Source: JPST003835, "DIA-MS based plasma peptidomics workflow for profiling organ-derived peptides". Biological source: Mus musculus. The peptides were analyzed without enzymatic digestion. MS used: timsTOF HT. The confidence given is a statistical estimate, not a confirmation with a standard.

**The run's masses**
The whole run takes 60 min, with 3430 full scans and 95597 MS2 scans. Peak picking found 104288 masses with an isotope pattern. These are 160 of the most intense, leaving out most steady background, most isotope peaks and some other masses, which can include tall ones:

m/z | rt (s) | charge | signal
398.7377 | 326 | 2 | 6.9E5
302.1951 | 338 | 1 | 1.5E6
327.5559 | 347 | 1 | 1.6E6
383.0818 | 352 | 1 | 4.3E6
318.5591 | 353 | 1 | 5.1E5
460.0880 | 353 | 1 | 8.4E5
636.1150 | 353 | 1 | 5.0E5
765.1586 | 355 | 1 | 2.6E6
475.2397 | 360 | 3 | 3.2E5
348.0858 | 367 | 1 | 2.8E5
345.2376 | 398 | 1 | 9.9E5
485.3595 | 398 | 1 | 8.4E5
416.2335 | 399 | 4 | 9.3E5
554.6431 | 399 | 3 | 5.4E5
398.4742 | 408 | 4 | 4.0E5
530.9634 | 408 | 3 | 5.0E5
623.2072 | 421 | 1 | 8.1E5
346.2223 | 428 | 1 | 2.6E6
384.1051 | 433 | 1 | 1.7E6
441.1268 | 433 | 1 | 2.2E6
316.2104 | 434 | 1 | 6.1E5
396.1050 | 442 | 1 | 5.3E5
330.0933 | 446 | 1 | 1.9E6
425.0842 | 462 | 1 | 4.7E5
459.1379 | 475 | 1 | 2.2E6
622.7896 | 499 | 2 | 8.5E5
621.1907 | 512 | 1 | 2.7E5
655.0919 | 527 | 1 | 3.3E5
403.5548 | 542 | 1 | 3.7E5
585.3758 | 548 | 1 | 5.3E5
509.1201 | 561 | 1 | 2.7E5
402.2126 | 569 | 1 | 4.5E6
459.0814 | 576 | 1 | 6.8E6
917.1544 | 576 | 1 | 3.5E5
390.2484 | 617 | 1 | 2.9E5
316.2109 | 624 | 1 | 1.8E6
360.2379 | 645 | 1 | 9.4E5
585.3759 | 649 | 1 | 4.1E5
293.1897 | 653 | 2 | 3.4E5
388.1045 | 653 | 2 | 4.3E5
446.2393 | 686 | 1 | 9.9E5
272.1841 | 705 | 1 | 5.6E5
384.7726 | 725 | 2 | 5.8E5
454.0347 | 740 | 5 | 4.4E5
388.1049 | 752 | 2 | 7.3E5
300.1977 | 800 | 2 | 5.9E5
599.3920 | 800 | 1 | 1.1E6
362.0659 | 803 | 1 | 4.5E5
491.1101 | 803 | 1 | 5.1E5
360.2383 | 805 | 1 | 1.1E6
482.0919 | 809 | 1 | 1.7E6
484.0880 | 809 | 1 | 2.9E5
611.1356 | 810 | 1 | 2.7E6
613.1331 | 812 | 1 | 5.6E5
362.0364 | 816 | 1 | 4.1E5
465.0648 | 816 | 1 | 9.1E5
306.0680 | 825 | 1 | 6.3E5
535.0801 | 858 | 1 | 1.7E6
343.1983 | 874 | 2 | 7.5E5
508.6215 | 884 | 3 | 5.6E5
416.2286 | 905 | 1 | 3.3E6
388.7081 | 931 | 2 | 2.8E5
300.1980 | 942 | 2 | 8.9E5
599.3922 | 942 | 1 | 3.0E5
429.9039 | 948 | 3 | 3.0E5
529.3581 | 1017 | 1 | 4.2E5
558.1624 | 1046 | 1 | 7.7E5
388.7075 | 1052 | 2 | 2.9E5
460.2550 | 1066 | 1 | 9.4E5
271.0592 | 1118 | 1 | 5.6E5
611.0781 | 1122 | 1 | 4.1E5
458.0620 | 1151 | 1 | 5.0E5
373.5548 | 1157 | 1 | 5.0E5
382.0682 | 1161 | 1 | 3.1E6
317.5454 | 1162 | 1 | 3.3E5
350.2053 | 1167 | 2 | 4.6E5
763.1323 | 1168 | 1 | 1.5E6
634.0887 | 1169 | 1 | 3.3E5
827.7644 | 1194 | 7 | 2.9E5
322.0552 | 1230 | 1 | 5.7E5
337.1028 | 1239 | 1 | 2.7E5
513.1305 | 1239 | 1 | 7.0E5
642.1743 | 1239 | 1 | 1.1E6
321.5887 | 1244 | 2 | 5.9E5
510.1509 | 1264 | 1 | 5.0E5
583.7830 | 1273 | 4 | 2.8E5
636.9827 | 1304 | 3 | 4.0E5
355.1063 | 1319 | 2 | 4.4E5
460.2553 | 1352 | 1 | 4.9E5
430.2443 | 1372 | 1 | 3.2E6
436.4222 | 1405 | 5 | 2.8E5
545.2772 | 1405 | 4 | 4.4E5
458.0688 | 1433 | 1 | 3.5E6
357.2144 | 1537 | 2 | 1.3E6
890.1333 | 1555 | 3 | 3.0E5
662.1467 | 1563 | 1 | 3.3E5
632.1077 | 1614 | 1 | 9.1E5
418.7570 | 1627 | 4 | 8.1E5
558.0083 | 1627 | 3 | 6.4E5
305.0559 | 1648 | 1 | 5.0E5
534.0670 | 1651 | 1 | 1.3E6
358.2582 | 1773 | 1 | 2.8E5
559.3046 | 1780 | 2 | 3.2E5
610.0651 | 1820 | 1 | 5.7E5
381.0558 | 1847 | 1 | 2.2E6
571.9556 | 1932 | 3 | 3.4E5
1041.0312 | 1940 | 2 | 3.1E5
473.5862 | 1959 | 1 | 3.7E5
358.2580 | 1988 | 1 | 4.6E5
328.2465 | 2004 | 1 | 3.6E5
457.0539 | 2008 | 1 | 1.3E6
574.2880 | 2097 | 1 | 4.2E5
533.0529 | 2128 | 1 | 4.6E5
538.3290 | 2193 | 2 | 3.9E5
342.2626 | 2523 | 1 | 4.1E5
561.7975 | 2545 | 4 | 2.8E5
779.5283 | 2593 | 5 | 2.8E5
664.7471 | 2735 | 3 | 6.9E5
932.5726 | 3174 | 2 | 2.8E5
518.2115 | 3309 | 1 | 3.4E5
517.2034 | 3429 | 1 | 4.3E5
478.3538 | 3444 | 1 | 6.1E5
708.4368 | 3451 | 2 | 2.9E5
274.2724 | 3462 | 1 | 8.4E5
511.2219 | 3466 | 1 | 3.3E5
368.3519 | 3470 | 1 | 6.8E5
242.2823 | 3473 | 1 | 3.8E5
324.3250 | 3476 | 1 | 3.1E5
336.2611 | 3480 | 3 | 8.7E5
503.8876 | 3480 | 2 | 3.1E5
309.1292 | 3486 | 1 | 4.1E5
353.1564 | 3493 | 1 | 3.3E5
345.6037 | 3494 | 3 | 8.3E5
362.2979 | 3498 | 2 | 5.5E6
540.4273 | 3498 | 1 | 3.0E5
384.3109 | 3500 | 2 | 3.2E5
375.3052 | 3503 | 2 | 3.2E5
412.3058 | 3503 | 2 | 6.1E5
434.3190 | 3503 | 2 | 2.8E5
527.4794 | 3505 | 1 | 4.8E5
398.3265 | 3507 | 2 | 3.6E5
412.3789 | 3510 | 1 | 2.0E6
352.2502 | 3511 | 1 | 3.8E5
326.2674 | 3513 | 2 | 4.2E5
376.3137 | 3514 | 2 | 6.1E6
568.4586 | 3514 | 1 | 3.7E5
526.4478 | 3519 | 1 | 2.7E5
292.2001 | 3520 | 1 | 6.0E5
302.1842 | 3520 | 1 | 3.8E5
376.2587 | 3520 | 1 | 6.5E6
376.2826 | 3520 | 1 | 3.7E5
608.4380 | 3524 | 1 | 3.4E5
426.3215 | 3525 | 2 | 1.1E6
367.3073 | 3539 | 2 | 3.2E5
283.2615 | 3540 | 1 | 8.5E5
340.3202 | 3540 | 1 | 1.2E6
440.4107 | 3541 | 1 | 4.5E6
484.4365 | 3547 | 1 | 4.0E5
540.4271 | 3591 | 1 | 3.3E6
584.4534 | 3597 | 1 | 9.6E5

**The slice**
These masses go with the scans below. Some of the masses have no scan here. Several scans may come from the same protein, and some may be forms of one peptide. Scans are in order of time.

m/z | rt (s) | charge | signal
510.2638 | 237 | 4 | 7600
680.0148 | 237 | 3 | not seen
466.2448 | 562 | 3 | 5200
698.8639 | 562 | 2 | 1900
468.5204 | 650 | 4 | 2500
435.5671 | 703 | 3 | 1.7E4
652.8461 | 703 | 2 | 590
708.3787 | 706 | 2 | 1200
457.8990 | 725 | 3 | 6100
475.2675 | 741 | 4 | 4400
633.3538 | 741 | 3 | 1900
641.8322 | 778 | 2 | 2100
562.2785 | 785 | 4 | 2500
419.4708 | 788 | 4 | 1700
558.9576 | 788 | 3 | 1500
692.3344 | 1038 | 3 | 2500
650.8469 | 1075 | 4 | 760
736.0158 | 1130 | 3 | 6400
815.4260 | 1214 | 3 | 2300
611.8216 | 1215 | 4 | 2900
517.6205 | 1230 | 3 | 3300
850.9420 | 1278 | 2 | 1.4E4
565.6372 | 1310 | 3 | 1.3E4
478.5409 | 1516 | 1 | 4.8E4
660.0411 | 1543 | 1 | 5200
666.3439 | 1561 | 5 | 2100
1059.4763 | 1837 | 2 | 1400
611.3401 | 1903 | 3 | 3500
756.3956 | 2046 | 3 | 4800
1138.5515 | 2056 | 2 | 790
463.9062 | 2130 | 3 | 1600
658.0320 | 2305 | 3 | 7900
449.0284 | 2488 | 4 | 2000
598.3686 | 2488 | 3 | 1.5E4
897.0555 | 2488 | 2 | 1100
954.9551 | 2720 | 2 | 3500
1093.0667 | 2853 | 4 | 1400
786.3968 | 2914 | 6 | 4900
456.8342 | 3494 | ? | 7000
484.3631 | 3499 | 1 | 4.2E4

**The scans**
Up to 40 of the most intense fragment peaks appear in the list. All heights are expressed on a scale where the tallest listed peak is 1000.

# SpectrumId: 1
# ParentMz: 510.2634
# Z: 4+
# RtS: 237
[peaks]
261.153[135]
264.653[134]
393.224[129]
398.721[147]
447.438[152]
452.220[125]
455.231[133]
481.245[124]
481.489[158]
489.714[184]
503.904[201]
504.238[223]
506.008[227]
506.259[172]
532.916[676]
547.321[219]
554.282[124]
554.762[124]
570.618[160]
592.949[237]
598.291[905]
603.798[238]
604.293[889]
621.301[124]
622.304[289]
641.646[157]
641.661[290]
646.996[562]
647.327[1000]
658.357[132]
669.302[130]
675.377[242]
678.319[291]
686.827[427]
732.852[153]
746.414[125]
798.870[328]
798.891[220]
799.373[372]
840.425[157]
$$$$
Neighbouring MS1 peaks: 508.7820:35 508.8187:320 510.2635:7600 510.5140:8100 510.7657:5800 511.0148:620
What each peak is: y2 +KN at 261.153; y5 +GKT at 547.321; y6 +Q at 675.377; y7 +A at 746.414; y12²⁺ at 622.304; y13²⁺ +E at 686.827; y14³⁺ +H at 503.904; y15²⁺ +S at 798.870; y15³⁺ at 532.916; y16³⁺ +I at 570.618; y17³⁺ +T at 604.293; y18³⁺ +K at 646.996; y6-NH3 at 658.357; y13-NH3²⁺ at 678.319; p-NH3⁴⁺ at 506.008; y14³⁺ iso1 at 504.238; p-NH3⁴⁺ iso1 at 506.259; y18³⁺ iso1 at 647.327; y15²⁺ iso1 at 799.373
Rank 1: VKTISHESGEHSAQGKTKN (0.99)
Source protein: Endomucin (Emcn, Q9R0H2)

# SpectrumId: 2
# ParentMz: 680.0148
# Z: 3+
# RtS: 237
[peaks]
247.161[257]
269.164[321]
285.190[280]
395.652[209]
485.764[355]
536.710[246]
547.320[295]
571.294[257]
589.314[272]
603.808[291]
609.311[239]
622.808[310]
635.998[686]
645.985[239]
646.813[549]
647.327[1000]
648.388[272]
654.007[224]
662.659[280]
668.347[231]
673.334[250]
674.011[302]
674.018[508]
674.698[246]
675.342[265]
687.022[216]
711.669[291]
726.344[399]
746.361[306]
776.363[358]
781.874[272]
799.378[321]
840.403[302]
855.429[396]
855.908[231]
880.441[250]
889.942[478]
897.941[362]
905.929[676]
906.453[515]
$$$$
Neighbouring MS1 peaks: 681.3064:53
What each peak is: y5 at 547.320; y9²⁺ at 485.764; y16²⁺ at 855.429; y17²⁺ +T at 905.929; b12²⁺ at 646.813; b14²⁺ +AQ at 746.361; b6-H2O at 648.388; b13-H2O²⁺ at 673.334; b17-H2O²⁺ at 880.441; p-H2O³⁺ at 674.011
Rank 1: VKTISHESGEHSAQGKTKN (0.90)
Source protein: Endomucin (Emcn, Q9R0H2)

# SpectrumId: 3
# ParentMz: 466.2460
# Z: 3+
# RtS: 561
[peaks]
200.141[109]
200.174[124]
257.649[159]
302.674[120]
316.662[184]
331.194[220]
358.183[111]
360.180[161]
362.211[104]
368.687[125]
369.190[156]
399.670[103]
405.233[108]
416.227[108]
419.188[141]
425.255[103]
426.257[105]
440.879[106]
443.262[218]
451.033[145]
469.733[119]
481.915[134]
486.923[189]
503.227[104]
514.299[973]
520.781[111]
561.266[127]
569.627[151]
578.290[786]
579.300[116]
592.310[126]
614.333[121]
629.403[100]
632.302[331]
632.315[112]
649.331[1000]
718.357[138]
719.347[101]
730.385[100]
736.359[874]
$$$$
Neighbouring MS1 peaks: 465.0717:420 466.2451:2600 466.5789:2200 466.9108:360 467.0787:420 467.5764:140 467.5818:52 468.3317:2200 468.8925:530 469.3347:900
What each peak is: y5 at 578.290; y6 +A at 649.331; y7 +S at 736.359; y7²⁺ at 368.687; b5 at 443.262; b6 +A at 514.299; y5-NH3 at 561.266; y6-NH3 at 632.302; b5-H2O at 425.255; b8-H2O at 730.385; internal-AK at 200.141; internal-SATR at 416.227
Rank 1: GSAKVAFSATRSTN (0.90)
Source protein: Cerebellin-2 (Cbln2, Q8BGU2)

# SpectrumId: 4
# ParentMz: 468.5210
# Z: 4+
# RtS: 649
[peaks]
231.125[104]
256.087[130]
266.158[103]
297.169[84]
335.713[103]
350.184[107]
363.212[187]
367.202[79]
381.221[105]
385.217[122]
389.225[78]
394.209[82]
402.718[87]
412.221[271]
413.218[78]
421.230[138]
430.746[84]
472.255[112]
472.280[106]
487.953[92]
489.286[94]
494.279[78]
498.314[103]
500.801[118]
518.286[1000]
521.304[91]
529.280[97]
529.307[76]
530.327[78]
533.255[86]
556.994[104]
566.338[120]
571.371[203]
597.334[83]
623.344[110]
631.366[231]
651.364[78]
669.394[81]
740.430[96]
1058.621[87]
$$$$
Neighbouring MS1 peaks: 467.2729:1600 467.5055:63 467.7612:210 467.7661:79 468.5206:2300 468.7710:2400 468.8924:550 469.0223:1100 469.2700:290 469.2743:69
What each peak is: y3 +KHH at 421.230; y4 +P at 518.286; y5 +I at 631.366; y9²⁺ at 529.307; b4-NH3 at 412.221; internal-PKH at 363.212; internal-AANK at 385.217
Rank 1: QAKTLNSAANKLIPKHH (0.90)
Source protein: Protein RUFY3 (Rufy3, Q9D394)

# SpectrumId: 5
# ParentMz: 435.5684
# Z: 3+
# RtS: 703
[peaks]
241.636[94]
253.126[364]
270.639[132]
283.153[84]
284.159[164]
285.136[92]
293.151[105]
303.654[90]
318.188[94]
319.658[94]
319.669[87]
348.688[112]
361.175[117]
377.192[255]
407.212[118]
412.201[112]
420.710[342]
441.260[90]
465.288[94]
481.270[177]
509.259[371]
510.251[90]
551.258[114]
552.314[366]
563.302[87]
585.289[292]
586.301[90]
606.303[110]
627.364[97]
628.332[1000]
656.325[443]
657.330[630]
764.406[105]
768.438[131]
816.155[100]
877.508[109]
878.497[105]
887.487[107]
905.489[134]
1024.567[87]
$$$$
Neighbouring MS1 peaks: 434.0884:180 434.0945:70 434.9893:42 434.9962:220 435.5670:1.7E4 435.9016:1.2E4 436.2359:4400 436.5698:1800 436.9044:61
What each peak is: y2 +PH at 253.126; y4 +VL at 465.288; y5 +S at 552.314; b2 +FH at 285.136; b5 +RSG at 585.289; b5²⁺ at 293.151; b6 +A at 656.325; b7²⁺ +P at 377.192; b8²⁺ +S at 420.710; b4-H2O at 510.251; b6-H2O²⁺ at 319.658; b8-NH3²⁺ at 412.201; a6 at 628.332; internal-PSV at 284.159
Rank 1: FHRSGAPSVLPH (0.99)
Source protein: Calcium/calmodulin-dependent protein kinase type II subunit alpha (Camk2a, P11798)

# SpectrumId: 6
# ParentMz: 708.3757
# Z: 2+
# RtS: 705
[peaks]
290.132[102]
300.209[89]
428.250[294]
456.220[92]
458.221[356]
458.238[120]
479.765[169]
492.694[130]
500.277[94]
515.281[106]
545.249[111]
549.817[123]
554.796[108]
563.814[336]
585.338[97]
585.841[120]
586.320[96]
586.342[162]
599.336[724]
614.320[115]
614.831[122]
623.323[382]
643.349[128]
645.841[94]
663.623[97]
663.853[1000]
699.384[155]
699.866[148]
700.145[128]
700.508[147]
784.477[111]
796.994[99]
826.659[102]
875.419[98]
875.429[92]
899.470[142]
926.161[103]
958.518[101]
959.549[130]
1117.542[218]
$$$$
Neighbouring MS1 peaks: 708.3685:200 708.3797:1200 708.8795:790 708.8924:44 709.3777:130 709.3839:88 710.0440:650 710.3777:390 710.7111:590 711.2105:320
What each peak is: y3 +AEA at 290.132; y5 +PA at 458.221; y6 +S at 545.249; y9 +SRS at 875.419; y11 +EL at 1117.542; y12²⁺ +K at 623.323; b4 at 428.250; b7 +LSR at 784.477; b9 +SS at 958.518; b9²⁺ at 479.765; b11²⁺ +PA at 563.814; b12²⁺ +A at 599.336; b13²⁺ +E at 663.853; y12-H2O²⁺ at 614.320; p-H2O²⁺ at 699.384; p-NH3²⁺ at 699.866
Rank 1: GIKELSRSSPAAEA (0.99)
Source protein: Diacylglycerol kinase delta (Dgkd, E9PUQ8)

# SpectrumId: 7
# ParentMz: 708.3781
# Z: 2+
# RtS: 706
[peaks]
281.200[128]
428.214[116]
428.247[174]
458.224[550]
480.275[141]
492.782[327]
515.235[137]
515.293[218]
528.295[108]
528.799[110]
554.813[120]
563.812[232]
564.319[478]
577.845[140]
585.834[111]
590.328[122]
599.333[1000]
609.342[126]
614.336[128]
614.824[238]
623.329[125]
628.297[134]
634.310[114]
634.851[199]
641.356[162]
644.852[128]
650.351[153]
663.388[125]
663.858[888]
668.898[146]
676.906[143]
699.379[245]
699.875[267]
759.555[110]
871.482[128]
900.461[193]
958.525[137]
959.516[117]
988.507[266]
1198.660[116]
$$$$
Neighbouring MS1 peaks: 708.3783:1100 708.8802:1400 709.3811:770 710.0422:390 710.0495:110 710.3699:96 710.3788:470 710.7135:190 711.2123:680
Same precursor as scan 6 and at about the same time. The peaks in common include scan 6's b4, b9, b11²⁺, b12²⁺, b13²⁺, y5 and y12²⁺.
What each peak is: y5 at 458.224; y10 at 988.507; y12²⁺ +KE at 623.329; b4 at 428.247; b9 at 958.525; b10²⁺ +P at 528.295; b11²⁺ +A at 563.812; b12²⁺ +A at 599.333; b13²⁺ +E at 663.858; b3-H2O at 281.200; b11-H2O²⁺ at 554.813; b12-H2O²⁺ at 590.328; p-H2O²⁺ at 699.379; p-NH3²⁺ at 699.875; b10²⁺ iso1 at 528.799
Rank 1: GIKELSRSSPAAEA (0.99)
Source protein: Diacylglycerol kinase delta (Dgkd, E9PUQ8)

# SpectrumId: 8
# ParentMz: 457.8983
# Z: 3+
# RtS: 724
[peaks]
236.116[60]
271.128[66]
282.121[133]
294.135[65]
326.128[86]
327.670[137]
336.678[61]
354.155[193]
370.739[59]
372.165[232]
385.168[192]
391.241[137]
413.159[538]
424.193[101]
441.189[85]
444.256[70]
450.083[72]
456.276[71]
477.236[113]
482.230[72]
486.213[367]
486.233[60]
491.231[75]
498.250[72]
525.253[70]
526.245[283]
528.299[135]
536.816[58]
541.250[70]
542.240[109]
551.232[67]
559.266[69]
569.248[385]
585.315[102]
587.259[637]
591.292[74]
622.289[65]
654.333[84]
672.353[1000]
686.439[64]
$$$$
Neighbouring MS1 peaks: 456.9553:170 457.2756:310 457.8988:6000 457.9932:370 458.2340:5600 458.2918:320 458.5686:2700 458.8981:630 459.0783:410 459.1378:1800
What each peak is: y3 +MLK at 391.241; y4 +H at 528.299; y5 +G at 585.315; y6 +S at 672.353; y6²⁺ at 336.678; b3 +HAY at 372.165; b4 +N at 486.213; b5 +T at 587.259; b5²⁺ at 294.135; b9²⁺ at 491.231; y6-H2O at 654.333; y6-H2O²⁺ at 327.670; b3-H2O at 354.155; b5-H2O at 569.248; b9-H2O²⁺ at 482.230; a5 at 559.266; internal-SGH at 282.121; internal-GHM at 326.128; internal-SGHM at 413.159
Rank 1: HAYNTISGHMLK (0.99)
Source protein: Disks large-associated protein 4 (Dlgap4, B1AZP2)

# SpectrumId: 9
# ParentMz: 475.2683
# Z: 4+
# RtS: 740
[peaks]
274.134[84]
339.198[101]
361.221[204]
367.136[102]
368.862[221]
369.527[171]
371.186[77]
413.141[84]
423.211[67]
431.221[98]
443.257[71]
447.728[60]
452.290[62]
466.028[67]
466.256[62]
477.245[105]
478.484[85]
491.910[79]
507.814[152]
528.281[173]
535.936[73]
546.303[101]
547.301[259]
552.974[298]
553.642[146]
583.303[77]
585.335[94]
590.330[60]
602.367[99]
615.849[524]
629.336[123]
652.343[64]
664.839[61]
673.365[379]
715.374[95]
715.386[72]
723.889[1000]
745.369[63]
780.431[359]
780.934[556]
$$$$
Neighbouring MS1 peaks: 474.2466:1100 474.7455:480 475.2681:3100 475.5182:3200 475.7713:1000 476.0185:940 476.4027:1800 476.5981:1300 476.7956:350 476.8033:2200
What each peak is: y3 +SVR at 361.221; y5 +QI at 602.367; y8²⁺ +RQK at 507.814; y10²⁺ +SE at 615.849; y11²⁺ +D at 673.365; y12²⁺ +T at 723.889; y13²⁺ +L at 780.431; y14³⁺ +P at 552.974; b4 at 452.290; y5-NH3 at 585.335; y12-NH3²⁺ at 715.374; y13²⁺ iso1 at 780.934
Rank 1: (+42.01)-AKPLTDSERQKQISVR (0.99)
Source protein: Glycogen phosphorylase, brain form (Pygb, Q8CI94)

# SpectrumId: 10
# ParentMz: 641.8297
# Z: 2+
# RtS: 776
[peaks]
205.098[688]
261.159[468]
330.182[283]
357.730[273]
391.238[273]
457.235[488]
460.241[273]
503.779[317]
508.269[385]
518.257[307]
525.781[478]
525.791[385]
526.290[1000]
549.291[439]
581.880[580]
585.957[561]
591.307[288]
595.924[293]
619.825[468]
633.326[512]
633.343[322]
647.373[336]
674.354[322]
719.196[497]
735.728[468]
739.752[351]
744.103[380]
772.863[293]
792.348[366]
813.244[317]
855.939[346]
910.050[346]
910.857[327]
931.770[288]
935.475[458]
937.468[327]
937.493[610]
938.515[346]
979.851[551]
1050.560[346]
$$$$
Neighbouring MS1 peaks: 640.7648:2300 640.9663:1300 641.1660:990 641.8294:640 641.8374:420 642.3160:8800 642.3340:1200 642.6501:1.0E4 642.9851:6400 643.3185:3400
What each peak is: y3 +GGK at 261.159; y9 at 937.493; y10 +L at 1050.560; y10²⁺ at 525.791; y11²⁺ +M at 591.307; b5 at 518.257; b6 +R at 674.354; b8 +NF at 935.475; y4-H2O at 330.182; y9-H2O²⁺ at 460.241; a2 at 205.098; p-NH3²⁺ at 633.326
Rank 1: TMLATRNFSGGK (0.99)
Source protein: Calcium/calmodulin-dependent protein kinase type II subunit alpha (Camk2a, P11798)

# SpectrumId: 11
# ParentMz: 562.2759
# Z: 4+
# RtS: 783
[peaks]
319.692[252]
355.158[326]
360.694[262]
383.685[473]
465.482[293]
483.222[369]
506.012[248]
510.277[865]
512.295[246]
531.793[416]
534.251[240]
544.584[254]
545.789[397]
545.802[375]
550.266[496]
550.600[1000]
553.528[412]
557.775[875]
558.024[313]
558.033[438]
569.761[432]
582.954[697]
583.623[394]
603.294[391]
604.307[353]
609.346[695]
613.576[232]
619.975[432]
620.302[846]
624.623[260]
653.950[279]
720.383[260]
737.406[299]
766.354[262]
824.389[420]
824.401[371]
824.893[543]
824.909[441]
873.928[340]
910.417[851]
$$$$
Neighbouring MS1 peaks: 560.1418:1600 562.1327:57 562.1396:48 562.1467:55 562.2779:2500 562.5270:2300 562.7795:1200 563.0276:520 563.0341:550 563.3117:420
What each peak is: y4 at 603.294; y5 +Y at 766.354; y5²⁺ at 383.685; y7 +GS at 910.417; y9²⁺ +PM at 569.761; y14²⁺ at 824.389; y15²⁺ +V at 873.928; y15³⁺ at 582.954; b4-NH3 at 355.158; b5-NH3 at 483.222; b10-H2O²⁺ at 510.277; b11-H2O²⁺ at 545.789; p-H2O⁴⁺ at 557.775; p-NH3⁴⁺ at 558.024; y14²⁺ iso1 at 824.893
Rank 1: QTAAQVGRPQAPMGSYQRHY (0.90)
Source protein: Nuclear receptor coactivator 5 (Ncoa5, Q91W39)

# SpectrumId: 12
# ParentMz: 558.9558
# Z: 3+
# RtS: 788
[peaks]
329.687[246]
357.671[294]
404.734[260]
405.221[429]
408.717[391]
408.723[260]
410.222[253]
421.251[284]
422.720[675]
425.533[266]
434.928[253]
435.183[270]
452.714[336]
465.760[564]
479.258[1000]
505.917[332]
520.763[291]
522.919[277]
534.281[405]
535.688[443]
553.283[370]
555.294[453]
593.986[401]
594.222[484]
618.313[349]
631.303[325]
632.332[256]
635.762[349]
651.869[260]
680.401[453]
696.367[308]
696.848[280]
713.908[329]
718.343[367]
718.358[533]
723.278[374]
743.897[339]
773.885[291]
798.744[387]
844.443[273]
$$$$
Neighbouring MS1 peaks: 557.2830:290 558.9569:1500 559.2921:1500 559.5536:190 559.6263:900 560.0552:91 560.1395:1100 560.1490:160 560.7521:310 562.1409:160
What each peak is: y5 at 555.294; y6 +Y at 718.358; y13²⁺ at 773.885; b7 at 844.443; b7²⁺ at 422.720; b8²⁺ +L at 479.258; b12²⁺ at 696.367; b6-NH3²⁺ at 357.671; p-NH3³⁺ at 553.283
Rank 1: KTSHYNILYAAEKH (0.90)
Source protein: Ubiquitin thioesterase OTUB2 (Otub2, Q9CQX0)

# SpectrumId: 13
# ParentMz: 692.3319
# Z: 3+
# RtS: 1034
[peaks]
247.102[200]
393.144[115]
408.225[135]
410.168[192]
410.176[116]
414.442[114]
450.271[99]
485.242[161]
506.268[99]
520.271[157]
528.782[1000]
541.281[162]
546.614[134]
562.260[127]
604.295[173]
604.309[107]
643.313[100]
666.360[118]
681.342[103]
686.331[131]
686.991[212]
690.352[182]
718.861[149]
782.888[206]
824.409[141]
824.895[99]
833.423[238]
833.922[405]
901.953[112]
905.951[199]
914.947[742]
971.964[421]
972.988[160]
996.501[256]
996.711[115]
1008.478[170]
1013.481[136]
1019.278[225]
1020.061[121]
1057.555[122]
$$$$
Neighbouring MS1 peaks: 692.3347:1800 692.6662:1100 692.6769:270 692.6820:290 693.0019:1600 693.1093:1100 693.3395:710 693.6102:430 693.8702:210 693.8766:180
What each peak is: y2 +NN at 247.102; y3 +Y at 410.168; b9²⁺ at 528.782; b12²⁺ +PPE at 690.352; b13²⁺ +G at 718.861; b14²⁺ +Q at 782.888; b15²⁺ +T at 833.423; b16²⁺ +Y at 914.947; b17²⁺ +N at 971.964; y3-NH3 at 393.144; b9-NH3²⁺ at 520.271; b12-H2O²⁺ at 681.342; b15-H2O²⁺ at 824.409; b15-NH3²⁺ at 824.895; b16-H2O²⁺ at 905.951; p-H2O³⁺ at 686.331; b15²⁺ iso1 at 833.922
Rank 1: SKENMKLPQPPEGQTYNN (0.90)
Source protein: Ubiquitin-conjugating enzyme E2 variant 2 (Ube2v2, Q9D2M8)

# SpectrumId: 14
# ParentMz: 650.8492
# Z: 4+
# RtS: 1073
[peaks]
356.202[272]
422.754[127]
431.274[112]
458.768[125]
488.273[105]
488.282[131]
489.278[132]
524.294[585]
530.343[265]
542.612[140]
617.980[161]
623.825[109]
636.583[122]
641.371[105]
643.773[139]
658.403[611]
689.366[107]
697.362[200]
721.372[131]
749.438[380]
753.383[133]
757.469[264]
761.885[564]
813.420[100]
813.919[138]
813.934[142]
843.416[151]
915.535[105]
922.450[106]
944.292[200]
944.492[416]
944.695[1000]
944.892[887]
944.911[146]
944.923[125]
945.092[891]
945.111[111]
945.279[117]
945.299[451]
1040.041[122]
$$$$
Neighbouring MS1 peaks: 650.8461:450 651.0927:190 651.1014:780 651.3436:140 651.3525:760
What each peak is: y3 +QRK at 431.274; y4 +V at 530.343; y5 +Q at 658.403; y6 +V at 757.469; y7²⁺ +S at 422.754; y8 +A at 915.535; y12²⁺ at 721.372; y14²⁺ +PS at 813.420; y14³⁺ at 542.612; y16³⁺ +PE at 617.980; b3 +RAQ at 356.202; b5 +PA at 524.294; b7 +PK at 749.438; b9²⁺ +PE at 488.273; b13²⁺ at 697.362; b14²⁺ +E at 761.885; b15²⁺ +Y at 843.416; b17²⁺ +AS at 922.450; y5-NH3 at 641.371; b14-NH3²⁺ at 753.383; y14²⁺ iso1 at 813.919
Rank 1: RAQPAPKPEPSFSEYASVQVQRK (0.99)
Source protein: Tyrosine-protein phosphatase non-receptor type substrate 1 (Sirpa, P97797)

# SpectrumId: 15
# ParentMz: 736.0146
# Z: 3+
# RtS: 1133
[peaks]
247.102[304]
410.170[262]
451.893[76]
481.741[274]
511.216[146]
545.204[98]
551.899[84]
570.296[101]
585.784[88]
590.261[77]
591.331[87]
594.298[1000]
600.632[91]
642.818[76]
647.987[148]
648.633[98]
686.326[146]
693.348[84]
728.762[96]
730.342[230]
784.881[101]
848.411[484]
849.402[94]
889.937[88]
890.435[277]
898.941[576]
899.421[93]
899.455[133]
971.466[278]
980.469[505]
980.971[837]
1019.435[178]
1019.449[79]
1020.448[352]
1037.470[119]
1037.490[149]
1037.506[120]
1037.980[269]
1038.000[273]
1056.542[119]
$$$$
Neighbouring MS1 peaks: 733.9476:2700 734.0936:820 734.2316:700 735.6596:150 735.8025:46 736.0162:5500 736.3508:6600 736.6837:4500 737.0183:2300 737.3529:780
Relative to scan 13, this peptide measures about 131.05 Da heavier. The peaks in common include scan 13's y2 and y3. Shifted by that mass, divided by the ion's charge: scan 13's b9²⁺ to 594.298 (b10²⁺ here), b14²⁺ to 848.411 (b15²⁺ here), b15²⁺ to 898.941 (b16²⁺ here), b16²⁺ to 980.469 (b17²⁺ here), b17²⁺ to 1037.490 (b18²⁺ here).
What each peak is: y2 +NN at 247.102; y3 +Y at 410.170; y4 +T at 511.216; y9 at 1019.449; y18²⁺ at 1038.000; b5 at 590.261; b7 +MK at 849.402; b8²⁺ +L at 481.741; b10²⁺ +PQ at 594.298; b11²⁺ +P at 642.818; b15²⁺ at 848.411; b16²⁺ +T at 898.941; b17²⁺ +Y at 980.469; b18²⁺ +N at 1037.490; b10-NH3²⁺ at 585.784; b16-H2O²⁺ at 889.937; b16-NH3²⁺ at 890.435; b17-H2O²⁺ at 971.466; p-NH3³⁺ at 730.342; b17²⁺ iso1 at 980.971
Rank 1: MSKENMKLPQPPEGQTYNN (0.99)
Source protein: Ubiquitin-conjugating enzyme E2 variant 2 (Ube2v2, Q9D2M8)

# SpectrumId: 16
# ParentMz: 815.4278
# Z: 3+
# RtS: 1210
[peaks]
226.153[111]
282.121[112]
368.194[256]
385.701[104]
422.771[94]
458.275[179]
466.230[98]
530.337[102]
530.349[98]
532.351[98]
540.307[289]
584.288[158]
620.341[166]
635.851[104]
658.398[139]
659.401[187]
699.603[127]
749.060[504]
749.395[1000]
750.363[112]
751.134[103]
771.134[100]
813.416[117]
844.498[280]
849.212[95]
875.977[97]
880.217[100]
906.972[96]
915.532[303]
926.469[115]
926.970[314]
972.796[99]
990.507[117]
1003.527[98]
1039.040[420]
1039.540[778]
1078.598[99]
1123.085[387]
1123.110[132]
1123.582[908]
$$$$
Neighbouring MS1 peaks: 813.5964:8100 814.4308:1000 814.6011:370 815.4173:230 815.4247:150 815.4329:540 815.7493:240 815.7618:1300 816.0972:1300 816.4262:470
Against scan 14, this peptide measures about 156.11 Da lighter. The peaks in common include scan 14's y4, y5, y8 and y14²⁺. Moved by the same mass: scan 14's b5 to 368.194 (b4 here).
What each peak is: y4 at 530.337; y5 +Q at 658.398; y7 +SV at 844.498; y8 +A at 915.532; y8²⁺ at 458.275; y9 +Y at 1078.598; y14²⁺ at 813.416; y16²⁺ +PE at 926.469; y17²⁺ +K at 990.507; y18²⁺ +P at 1039.040; y20²⁺ +PA at 1123.085; y20³⁺ at 749.060; b4 at 368.194; b10 at 1003.527; internal-PAPKPE at 620.341; y20³⁺ iso1 at 749.395; y18²⁺ iso1 at 1039.540; y20²⁺ iso1 at 1123.582
Rank 1: AQPAPKPEPSFSEYASVQVQRK (0.99)
Source protein: Tyrosine-protein phosphatase non-receptor type substrate 1 (Sirpa, P97797)

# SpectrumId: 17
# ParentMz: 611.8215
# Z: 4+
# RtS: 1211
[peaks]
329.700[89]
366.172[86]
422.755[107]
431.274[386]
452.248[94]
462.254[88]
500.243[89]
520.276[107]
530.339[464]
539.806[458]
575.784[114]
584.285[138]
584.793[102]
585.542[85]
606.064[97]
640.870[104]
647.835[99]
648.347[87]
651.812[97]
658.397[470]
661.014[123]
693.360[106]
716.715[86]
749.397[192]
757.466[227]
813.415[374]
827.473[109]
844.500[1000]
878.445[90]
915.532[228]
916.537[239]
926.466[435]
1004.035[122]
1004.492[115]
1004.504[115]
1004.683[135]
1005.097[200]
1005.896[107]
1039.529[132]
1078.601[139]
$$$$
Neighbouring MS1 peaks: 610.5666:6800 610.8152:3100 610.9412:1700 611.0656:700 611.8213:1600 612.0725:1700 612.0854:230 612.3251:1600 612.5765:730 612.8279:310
The same neutral mass as scan 16, in a different charge state and at about the same time. Shared peaks include that scan's y4, y5, y7, y8, y9, y14²⁺ and y16²⁺.
What each peak is: y3 +QRK at 431.274; y4 +V at 530.339; y5 +Q at 658.397; y5²⁺ at 329.700; y6 +V at 757.466; y7 +S at 844.500; y7²⁺ at 422.755; y8 +A at 915.532; y9 +Y at 1078.601; y9²⁺ at 539.806; y11²⁺ +SE at 647.835; y14²⁺ +PSF at 813.415; y16²⁺ +PE at 926.466; y19³⁺ +APK at 716.715; y7-NH3 at 827.473; internal-PKPE at 452.248; y8 iso1 at 916.537
Rank 1: AQPAPKPEPSFSEYASVQVQRK (0.99)
Source protein: Tyrosine-protein phosphatase non-receptor type substrate 1 (Sirpa, P97797)

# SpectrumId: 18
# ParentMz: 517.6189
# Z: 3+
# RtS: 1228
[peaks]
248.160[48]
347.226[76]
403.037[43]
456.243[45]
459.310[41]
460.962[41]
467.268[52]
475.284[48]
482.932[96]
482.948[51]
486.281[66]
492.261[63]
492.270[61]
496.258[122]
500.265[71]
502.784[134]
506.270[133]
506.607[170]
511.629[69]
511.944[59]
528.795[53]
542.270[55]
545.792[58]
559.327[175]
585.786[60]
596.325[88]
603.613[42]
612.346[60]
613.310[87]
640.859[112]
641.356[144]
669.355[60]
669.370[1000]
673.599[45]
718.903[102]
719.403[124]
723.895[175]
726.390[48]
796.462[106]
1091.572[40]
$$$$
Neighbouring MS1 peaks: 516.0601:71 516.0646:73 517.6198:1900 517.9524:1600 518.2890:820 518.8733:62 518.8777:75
What each peak is: y2 +TK at 248.160; y3 +V at 347.226; y4 +Q at 475.284; y5 +H at 612.346; y7 +AI at 796.462; y8²⁺ +H at 467.268; y9²⁺ +A at 502.784; y10²⁺ +L at 559.327; y11²⁺ +Y at 640.859; y12²⁺ +G at 669.370; y13²⁺ +V at 718.903; p-NH3³⁺ at 511.944; y11²⁺ iso1 at 641.356; y13²⁺ iso1 at 719.403
Rank 1: NVGYLAHAIHQVTK (0.99)
Source protein: Aspartate aminotransferase, mitochondrial (Got2, P05202)

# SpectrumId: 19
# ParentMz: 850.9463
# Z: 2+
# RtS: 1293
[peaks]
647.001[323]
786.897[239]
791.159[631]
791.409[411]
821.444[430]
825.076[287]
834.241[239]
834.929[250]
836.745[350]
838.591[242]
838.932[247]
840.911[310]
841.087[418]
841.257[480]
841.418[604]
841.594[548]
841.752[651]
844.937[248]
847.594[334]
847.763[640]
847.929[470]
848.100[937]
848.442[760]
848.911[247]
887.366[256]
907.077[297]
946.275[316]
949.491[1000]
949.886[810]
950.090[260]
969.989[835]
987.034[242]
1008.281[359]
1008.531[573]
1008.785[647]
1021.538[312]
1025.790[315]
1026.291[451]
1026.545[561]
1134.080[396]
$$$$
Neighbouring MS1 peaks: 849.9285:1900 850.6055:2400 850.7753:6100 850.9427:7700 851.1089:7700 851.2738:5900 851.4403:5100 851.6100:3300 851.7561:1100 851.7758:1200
What each peak is: no assignments
Rank 1: none found

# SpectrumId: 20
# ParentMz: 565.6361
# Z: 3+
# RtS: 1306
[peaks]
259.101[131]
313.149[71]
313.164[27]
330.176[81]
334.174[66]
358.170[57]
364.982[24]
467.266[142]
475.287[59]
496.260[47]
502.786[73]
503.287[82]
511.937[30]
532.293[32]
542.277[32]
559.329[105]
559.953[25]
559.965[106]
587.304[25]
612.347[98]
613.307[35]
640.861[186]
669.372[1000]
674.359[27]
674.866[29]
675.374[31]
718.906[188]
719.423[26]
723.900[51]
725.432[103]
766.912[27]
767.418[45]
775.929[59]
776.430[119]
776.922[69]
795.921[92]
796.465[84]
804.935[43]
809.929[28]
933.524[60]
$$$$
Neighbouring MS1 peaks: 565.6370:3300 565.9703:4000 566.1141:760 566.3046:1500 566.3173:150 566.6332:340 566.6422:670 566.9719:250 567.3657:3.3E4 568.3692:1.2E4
Compared with scan 18, this peptide measures about 144.05 Da heavier. Recurring here: that scan's y5, y7, y8²⁺, y9²⁺, y10²⁺, y11²⁺, y12²⁺ and y13²⁺.
What each peak is: y4 at 475.287; y5 +H at 612.347; y6 +I at 725.432; y7 +A at 796.465; y8 +H at 933.524; y8²⁺ at 467.266; y9²⁺ +A at 502.786; y10²⁺ +L at 559.329; y11²⁺ +Y at 640.861; y12²⁺ +G at 669.372; y13²⁺ +V at 718.906; y14²⁺ +N at 775.929; b3 +SGN at 259.101; b4 +V at 358.170; b11²⁺ at 542.277; y14-H2O²⁺ at 766.912; y14-NH3²⁺ at 767.418; y15-NH3²⁺ at 795.921; a4 at 330.176; p-NH3³⁺ at 559.965; internal-GYL at 334.174; y9²⁺ iso1 at 503.287
Rank 1: SGNVGYLAHAIHQVTK (0.99)
Source protein: Aspartate aminotransferase, mitochondrial (Got2, P05202)

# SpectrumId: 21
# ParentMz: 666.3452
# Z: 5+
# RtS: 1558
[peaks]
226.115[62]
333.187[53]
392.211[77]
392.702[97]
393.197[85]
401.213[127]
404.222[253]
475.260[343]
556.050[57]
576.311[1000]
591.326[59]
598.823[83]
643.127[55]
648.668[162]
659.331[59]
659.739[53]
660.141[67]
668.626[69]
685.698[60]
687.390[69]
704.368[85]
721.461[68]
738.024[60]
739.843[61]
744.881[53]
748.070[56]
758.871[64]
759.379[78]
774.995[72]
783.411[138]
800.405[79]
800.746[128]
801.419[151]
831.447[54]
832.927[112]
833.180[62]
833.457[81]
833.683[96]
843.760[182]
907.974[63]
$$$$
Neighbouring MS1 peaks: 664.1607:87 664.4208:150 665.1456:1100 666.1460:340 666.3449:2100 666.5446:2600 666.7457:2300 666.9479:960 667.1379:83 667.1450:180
What each peak is: no assignments
Rank 1: no confident match

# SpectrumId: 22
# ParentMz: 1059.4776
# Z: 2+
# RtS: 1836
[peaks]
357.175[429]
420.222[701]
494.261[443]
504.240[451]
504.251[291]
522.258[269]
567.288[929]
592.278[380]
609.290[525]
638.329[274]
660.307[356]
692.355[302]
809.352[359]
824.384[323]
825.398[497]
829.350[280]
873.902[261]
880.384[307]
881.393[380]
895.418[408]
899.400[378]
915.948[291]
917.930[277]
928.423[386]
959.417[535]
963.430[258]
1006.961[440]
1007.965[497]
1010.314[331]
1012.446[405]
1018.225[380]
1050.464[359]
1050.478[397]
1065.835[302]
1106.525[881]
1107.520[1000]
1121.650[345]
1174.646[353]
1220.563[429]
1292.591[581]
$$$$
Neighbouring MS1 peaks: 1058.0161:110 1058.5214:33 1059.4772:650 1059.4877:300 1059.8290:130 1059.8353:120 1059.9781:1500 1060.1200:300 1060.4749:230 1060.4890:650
What each peak is: y4 at 420.222; y5 +F at 567.288; y6 +A at 638.329; y8 +DA at 824.384; y9 +A at 895.418; y11 +PN at 1106.525; y12 +N at 1220.563; y19²⁺ at 959.417; b5 at 522.258; b6 +S at 609.290; b10 at 1012.446; b19²⁺ at 963.430; b20²⁺ +S at 1006.961; b4-H2O at 357.175; b5-H2O at 504.240; b8-H2O at 809.352; b9-H2O at 880.384; a5 at 494.261; p-H2O²⁺ at 1050.478; y11 iso1 at 1107.520
Rank 1: SLSSFSSMANPNADAAFRASS (0.99)
Source protein: Adamts3 protein (Adamts3, B2RY45)

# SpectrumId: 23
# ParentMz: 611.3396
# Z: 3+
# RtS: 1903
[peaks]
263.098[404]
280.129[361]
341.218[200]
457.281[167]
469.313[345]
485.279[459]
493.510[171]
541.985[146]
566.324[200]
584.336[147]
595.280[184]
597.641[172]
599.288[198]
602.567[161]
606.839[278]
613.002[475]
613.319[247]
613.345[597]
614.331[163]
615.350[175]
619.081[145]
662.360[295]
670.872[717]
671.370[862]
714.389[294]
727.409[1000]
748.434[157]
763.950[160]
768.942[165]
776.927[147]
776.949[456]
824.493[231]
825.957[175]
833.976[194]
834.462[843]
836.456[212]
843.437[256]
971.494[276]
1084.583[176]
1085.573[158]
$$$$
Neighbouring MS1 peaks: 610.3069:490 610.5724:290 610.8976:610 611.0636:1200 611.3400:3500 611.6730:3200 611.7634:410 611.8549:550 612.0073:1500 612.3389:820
What each peak is: y2 +NF at 280.129; y6 at 748.434; b4 at 485.279; b5 +Q at 613.345; b6 +T at 714.389; b7 +E at 843.437; b8 +Q at 971.494; b9 +I at 1084.583; b10²⁺ +K at 606.839; b11²⁺ +Q at 670.872; b12²⁺ +L at 727.409; b13²⁺ +V at 776.949; b14²⁺ +N at 833.976; y2-NH3 at 263.098; b11-NH3²⁺ at 662.360; internal-QLV at 341.218; internal-KQLV at 469.313; b11²⁺ iso1 at 671.370
Rank 1: RQSLQTEQIKQLVNF (0.99)
Source protein: Ankyrin repeat domain-containing protein 34B (Ankrd34b, Q3UUF8)

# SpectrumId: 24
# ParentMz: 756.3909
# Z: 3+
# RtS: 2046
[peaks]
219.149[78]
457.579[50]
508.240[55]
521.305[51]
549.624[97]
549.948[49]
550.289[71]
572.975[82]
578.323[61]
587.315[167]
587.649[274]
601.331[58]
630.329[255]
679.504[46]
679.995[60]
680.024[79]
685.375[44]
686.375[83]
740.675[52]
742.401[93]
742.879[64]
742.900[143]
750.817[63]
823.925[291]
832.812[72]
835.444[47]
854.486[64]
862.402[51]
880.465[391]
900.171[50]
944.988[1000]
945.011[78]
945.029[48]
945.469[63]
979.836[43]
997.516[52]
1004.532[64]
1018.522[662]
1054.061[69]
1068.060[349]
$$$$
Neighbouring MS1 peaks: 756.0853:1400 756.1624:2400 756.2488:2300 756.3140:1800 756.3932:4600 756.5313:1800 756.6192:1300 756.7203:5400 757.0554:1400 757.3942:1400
What each peak is: y4 at 508.240; b11²⁺ at 601.331; b13²⁺ +PA at 685.375; b14²⁺ +N at 742.401; b15²⁺ +Y at 823.925; b16²⁺ +I at 880.465; b17²⁺ +E at 944.988; b18²⁺ +F at 1018.522; b19²⁺ +V at 1068.060; b14²⁺ iso1 at 742.900
Rank 1: TVQRTGRTGMLPANYIEFVN (0.90)
Source protein: LIM zinc-binding domain-containing Nebulette (Nebl, Q9DC07)

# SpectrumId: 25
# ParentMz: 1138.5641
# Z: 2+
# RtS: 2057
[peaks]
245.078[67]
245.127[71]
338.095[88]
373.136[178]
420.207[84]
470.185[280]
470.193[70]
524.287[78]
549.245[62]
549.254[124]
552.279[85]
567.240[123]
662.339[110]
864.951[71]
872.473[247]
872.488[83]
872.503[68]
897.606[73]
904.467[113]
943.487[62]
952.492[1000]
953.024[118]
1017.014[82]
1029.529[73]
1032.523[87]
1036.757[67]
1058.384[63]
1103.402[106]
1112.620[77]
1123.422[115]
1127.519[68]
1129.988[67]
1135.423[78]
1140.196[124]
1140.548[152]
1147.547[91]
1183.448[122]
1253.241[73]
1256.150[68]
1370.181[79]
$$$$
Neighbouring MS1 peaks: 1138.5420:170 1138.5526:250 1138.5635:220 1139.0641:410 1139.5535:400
What each peak is: y4 at 420.207; y5 +E at 549.254; y6 +L at 662.339; y8 +PL at 872.473; y19²⁺ at 952.492; y20²⁺ +E at 1017.014; b3 +(+42.01)-SNE at 373.136; b4 +P at 470.185; b5 +P at 567.240; y19-H2O²⁺ at 943.487; internal-PPPPY at 552.279
Rank 1: (+42.01)-SNEPPPPYPGGPTAPLLEEKSG (0.90)
Source protein: Cell death-inducing p53-target protein 1 (Cdip1, Q9DB75)

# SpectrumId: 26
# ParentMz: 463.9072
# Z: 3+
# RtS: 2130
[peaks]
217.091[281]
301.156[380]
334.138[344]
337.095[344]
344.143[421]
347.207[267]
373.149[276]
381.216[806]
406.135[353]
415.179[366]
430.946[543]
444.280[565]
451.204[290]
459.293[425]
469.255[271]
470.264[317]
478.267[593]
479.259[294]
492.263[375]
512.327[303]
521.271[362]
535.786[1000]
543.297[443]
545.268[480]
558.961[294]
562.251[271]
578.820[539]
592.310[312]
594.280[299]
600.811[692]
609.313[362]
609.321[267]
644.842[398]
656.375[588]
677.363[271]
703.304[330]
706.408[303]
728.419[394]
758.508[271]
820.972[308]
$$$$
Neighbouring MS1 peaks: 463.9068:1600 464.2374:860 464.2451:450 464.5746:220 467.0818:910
What each peak is: y3 +KFS at 381.216; y5 +FK at 656.375; y8²⁺ +LDA at 478.267; y9²⁺ +D at 535.786; y10²⁺ +F at 609.313; y11²⁺ +A at 644.842; y8-H2O²⁺ at 469.255; y10-NH3²⁺ at 600.811; internal-AFK at 347.207
Rank 1: TAFDLDAFKKFS (0.99)
Source protein: 2-oxoglutarate dehydrogenase complex component E1 (Ogdh, Q60597)

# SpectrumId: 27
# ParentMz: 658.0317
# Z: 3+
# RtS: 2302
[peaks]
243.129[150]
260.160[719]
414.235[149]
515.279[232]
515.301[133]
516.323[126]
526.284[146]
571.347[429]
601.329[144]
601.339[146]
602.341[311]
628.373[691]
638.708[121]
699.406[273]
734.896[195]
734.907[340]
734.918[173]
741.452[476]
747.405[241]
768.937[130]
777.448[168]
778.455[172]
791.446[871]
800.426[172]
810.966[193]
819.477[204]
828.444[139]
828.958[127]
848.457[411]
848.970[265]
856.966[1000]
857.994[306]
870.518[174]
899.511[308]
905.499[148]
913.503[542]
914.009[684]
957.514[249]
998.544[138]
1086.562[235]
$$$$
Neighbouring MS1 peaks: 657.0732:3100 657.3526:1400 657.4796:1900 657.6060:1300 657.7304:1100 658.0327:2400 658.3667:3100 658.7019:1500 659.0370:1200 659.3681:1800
What each peak is: y2 +LQ at 260.160; y6 at 747.405; y15³⁺ at 601.329; b4 at 414.235; b5 +T at 515.279; b6 +I at 628.373; b7 +L at 741.452; b9 +QE at 998.544; b13²⁺ at 734.907; b14²⁺ +I at 791.446; b15²⁺ +M at 856.966; b16²⁺ +L at 913.503; y2-NH3 at 243.129; y8-NH3 at 957.514; y9-NH3 at 1086.562; y14-H2O²⁺ at 828.444; b15-NH3²⁺ at 848.457; b16²⁺ iso1 at 914.009
Rank 1: AVKDTILQENLKDIMLQ (0.99)
Source protein: Guanine nucleotide-binding protein subunit alpha-12 (Gna12, P27600)

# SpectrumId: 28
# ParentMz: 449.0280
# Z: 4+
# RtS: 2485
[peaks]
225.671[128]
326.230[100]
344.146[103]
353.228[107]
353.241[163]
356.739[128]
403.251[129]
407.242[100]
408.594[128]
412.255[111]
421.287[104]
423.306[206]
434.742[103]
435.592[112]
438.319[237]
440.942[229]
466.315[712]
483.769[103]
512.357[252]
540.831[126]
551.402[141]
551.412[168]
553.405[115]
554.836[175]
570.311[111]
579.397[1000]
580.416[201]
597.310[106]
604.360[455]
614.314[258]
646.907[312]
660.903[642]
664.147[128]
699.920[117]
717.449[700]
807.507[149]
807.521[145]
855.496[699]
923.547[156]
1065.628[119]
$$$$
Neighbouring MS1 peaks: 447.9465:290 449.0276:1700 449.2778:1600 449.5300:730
What each peak is: y7²⁺ at 421.287; b5 at 512.357; b8 +VED at 855.496; b10²⁺ +PR at 554.836; b11²⁺ +V at 604.360; b11³⁺ at 403.251; b12²⁺ +L at 660.903; b12³⁺ at 440.942; b13²⁺ +L at 717.449; b4-H2O at 423.306; internal-VED at 344.146; internal-PRVL at 466.315; internal-PRVLL at 579.397
Rank 1: KIKAAVEDPRVLLLDL (0.90)
Source protein: Dihydrolipoyllysine-residue succinyltransferase component of 2-oxoglutarate dehydrogenase complex, mitochondrial (Dlst, Q9D2G2)

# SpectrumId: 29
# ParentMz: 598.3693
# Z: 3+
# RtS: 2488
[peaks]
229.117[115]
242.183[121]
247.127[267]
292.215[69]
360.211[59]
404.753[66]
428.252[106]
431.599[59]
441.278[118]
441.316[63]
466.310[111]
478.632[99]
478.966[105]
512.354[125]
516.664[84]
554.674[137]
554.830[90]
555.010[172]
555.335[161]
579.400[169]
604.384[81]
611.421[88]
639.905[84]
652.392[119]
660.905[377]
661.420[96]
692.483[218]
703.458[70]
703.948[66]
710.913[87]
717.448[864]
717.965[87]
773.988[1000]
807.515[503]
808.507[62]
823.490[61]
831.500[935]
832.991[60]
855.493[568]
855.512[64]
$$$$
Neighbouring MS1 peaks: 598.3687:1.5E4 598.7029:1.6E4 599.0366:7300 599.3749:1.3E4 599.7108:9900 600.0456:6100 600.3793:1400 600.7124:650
The same neutral mass as scan 28, at another charge and at about the same time. The peaks in common include scan 28's b5, b8, b10²⁺, b12²⁺ and b13²⁺.
What each peak is: y2 +DL at 247.127; y3 +L at 360.211; y15²⁺ at 832.991; b2 +KI at 242.183; b4 +KA at 441.316; b5 +A at 512.354; b6 +V at 611.421; b8 +ED at 855.493; b8²⁺ at 428.252; b10²⁺ +PR at 554.830; b12²⁺ +VL at 660.905; b13²⁺ +L at 717.448; b14²⁺ +L at 773.988; b15²⁺ +D at 831.500; y2-H2O at 229.117; b12-NH3²⁺ at 652.392; internal-PRVL at 466.310; internal-PRVLL at 579.400; internal-PRVLLL at 692.483
Rank 1: KIKAAVEDPRVLLLDL (0.99)
Source protein: Dihydrolipoyllysine-residue succinyltransferase component of 2-oxoglutarate dehydrogenase complex, mitochondrial (Dlst, Q9D2G2)

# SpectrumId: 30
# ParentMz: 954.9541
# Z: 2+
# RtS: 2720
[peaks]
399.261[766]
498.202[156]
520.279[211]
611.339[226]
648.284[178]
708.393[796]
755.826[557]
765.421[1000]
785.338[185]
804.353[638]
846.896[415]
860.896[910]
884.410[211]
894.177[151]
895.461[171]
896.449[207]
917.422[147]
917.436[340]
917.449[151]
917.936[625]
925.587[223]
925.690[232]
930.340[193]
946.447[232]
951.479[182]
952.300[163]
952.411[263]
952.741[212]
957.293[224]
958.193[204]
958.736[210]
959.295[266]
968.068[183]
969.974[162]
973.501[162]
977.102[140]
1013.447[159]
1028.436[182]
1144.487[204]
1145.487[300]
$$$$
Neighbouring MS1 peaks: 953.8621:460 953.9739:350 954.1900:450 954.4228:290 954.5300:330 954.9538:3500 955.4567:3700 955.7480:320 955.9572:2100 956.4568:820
What each peak is: y4 at 399.261; y6 +PD at 611.339; y7 +P at 708.393; y8 +G at 765.421; y9 +M at 896.449; b5 at 648.284; b6 +H at 785.338; b7 +V at 884.410; b8 +E at 1013.447; b9 +M at 1144.487; b13²⁺ at 755.826; b14²⁺ +P at 804.353; b15²⁺ +I at 860.896; b16²⁺ +L at 917.436; p-NH3²⁺ at 946.447; internal-PPDPI at 520.279; b16²⁺ iso1 at 917.936
Rank 1: SSWWTHVEMGPPDPILG (0.99)
Source protein: Aspartate aminotransferase, mitochondrial (Got2, P05202)

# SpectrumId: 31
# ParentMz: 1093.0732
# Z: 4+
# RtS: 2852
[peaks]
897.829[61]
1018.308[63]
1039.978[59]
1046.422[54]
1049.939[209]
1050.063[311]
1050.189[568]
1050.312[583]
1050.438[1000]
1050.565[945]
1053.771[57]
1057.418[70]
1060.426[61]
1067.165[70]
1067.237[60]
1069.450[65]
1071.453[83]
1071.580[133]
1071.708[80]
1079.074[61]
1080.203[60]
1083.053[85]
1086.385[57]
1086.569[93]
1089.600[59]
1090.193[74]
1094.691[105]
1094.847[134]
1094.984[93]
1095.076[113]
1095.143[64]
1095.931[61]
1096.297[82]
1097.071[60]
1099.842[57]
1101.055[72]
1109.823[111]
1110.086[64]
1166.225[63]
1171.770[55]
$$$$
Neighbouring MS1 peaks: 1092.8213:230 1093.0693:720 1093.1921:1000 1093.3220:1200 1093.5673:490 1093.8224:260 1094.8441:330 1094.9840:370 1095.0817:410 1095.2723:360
What each peak is: no assignments
Rank 1: unidentified

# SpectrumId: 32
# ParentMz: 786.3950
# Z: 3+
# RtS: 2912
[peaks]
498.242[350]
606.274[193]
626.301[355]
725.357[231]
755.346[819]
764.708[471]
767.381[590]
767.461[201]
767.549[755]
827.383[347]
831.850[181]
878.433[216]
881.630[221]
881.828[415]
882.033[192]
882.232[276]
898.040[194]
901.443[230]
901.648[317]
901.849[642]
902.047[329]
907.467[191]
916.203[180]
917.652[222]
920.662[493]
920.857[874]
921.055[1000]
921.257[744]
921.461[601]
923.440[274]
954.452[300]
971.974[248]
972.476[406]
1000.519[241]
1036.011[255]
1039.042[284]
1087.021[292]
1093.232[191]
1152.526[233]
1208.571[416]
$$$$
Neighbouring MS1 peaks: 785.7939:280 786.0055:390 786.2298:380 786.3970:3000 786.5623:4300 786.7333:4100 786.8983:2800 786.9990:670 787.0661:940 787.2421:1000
What each peak is: no assignments
Rank 1: unknown

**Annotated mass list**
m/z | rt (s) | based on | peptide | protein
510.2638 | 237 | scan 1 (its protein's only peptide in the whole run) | VKTISHESGEHSAQGKTKN | Emcn (rests on one peptide)
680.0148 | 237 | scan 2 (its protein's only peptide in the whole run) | VKTISHESGEHSAQGKTKN | Emcn (rests on one peptide)
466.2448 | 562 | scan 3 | GSAKVAFSATRSTN | Cbln2
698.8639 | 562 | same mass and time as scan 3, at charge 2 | GSAKVAFSATRSTN | Cbln2
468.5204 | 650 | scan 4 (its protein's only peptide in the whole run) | QAKTLNSAANKLIPKHH | Rufy3 (rests on one peptide)
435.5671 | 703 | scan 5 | FHRSGAPSVLPH | Camk2a
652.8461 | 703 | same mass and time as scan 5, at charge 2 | FHRSGAPSVLPH | Camk2a
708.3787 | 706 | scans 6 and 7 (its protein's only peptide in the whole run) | GIKELSRSSPAAEA | Dgkd (rests on one peptide)
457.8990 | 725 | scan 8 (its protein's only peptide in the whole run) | HAYNTISGHMLK | Dlgap4 (rests on one peptide)
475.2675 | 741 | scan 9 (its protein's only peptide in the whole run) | (+42.01)-AKPLTDSERQKQISVR | Pygb (rests on one peptide)
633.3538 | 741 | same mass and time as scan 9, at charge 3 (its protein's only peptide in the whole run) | (+42.01)-AKPLTDSERQKQISVR | Pygb (rests on one peptide)
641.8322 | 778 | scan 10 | TMLATRNFSGGK | Camk2a
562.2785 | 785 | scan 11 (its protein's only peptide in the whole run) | QTAAQVGRPQAPMGSYQRHY | Ncoa5 (rests on one peptide)
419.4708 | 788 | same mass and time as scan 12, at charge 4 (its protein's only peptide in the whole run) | KTSHYNILYAAEKH | Otub2 (rests on one peptide)
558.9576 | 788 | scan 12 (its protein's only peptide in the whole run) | KTSHYNILYAAEKH | Otub2 (rests on one peptide)
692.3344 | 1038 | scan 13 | SKENMKLPQPPEGQTYNN | Ube2v2
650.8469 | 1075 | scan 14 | RAQPAPKPEPSFSEYASVQVQRK | Sirpa
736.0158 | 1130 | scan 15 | MSKENMKLPQPPEGQTYNN | Ube2v2
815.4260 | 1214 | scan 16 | AQPAPKPEPSFSEYASVQVQRK | Sirpa
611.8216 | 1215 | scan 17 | AQPAPKPEPSFSEYASVQVQRK | Sirpa
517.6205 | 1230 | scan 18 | NVGYLAHAIHQVTK | Got2
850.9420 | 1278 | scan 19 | unlabelled | -
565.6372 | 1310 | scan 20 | SGNVGYLAHAIHQVTK | Got2
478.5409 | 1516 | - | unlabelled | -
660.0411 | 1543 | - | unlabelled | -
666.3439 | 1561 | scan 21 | unlabelled | -
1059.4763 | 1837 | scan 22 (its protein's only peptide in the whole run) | SLSSFSSMANPNADAAFRASS | Adamts3 (rests on one peptide)
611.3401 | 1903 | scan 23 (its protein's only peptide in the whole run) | RQSLQTEQIKQLVNF | Ankrd34b (rests on one peptide)
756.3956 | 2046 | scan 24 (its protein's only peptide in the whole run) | TVQRTGRTGMLPANYIEFVN | Nebl (rests on one peptide)
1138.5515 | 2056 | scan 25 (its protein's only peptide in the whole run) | (+42.01)-SNEPPPPYPGGPTAPLLEEKSG | Cdip1 (rests on one peptide)
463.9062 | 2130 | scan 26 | TAFDLDAFKKFS | Ogdh
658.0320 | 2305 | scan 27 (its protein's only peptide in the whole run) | AVKDTILQENLKDIMLQ | Gna12 (rests on one peptide)
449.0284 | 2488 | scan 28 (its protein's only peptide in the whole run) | KIKAAVEDPRVLLLDL | Dlst (rests on one peptide)
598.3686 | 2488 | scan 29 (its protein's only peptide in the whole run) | KIKAAVEDPRVLLLDL | Dlst (rests on one peptide)
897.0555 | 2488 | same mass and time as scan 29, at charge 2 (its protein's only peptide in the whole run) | KIKAAVEDPRVLLLDL | Dlst (rests on one peptide)
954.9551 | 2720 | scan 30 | SSWWTHVEMGPPDPILG | Got2
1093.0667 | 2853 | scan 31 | unlabelled | -
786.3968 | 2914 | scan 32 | unlabelled | -
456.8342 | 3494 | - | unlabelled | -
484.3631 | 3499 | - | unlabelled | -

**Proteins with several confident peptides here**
- Scans 5 and 10: 2 peptides of Calcium/calmodulin-dependent protein kinase type II subunit alpha (Camk2a, P11798). These scans cover residues 306-317 and 467-478 of its 478 residues.
- Scans 13 and 15: 2 peptides of Ubiquitin-conjugating enzyme E2 variant 2 (Ube2v2, Q9D2M8). These scans cover residues 127-145 of its 145 residues.
- Scans 14, 16 and 17: 2 peptides of Tyrosine-protein phosphatase non-receptor type substrate 1 (Sirpa, P97797). These scans cover residues 491-513 of its 513 residues.
- Scans 18, 20 and 30: 3 peptides of Aspartate aminotransferase, mitochondrial (Got2, P05202). These scans cover residues 30-46 and 415-430 of its 430 residues.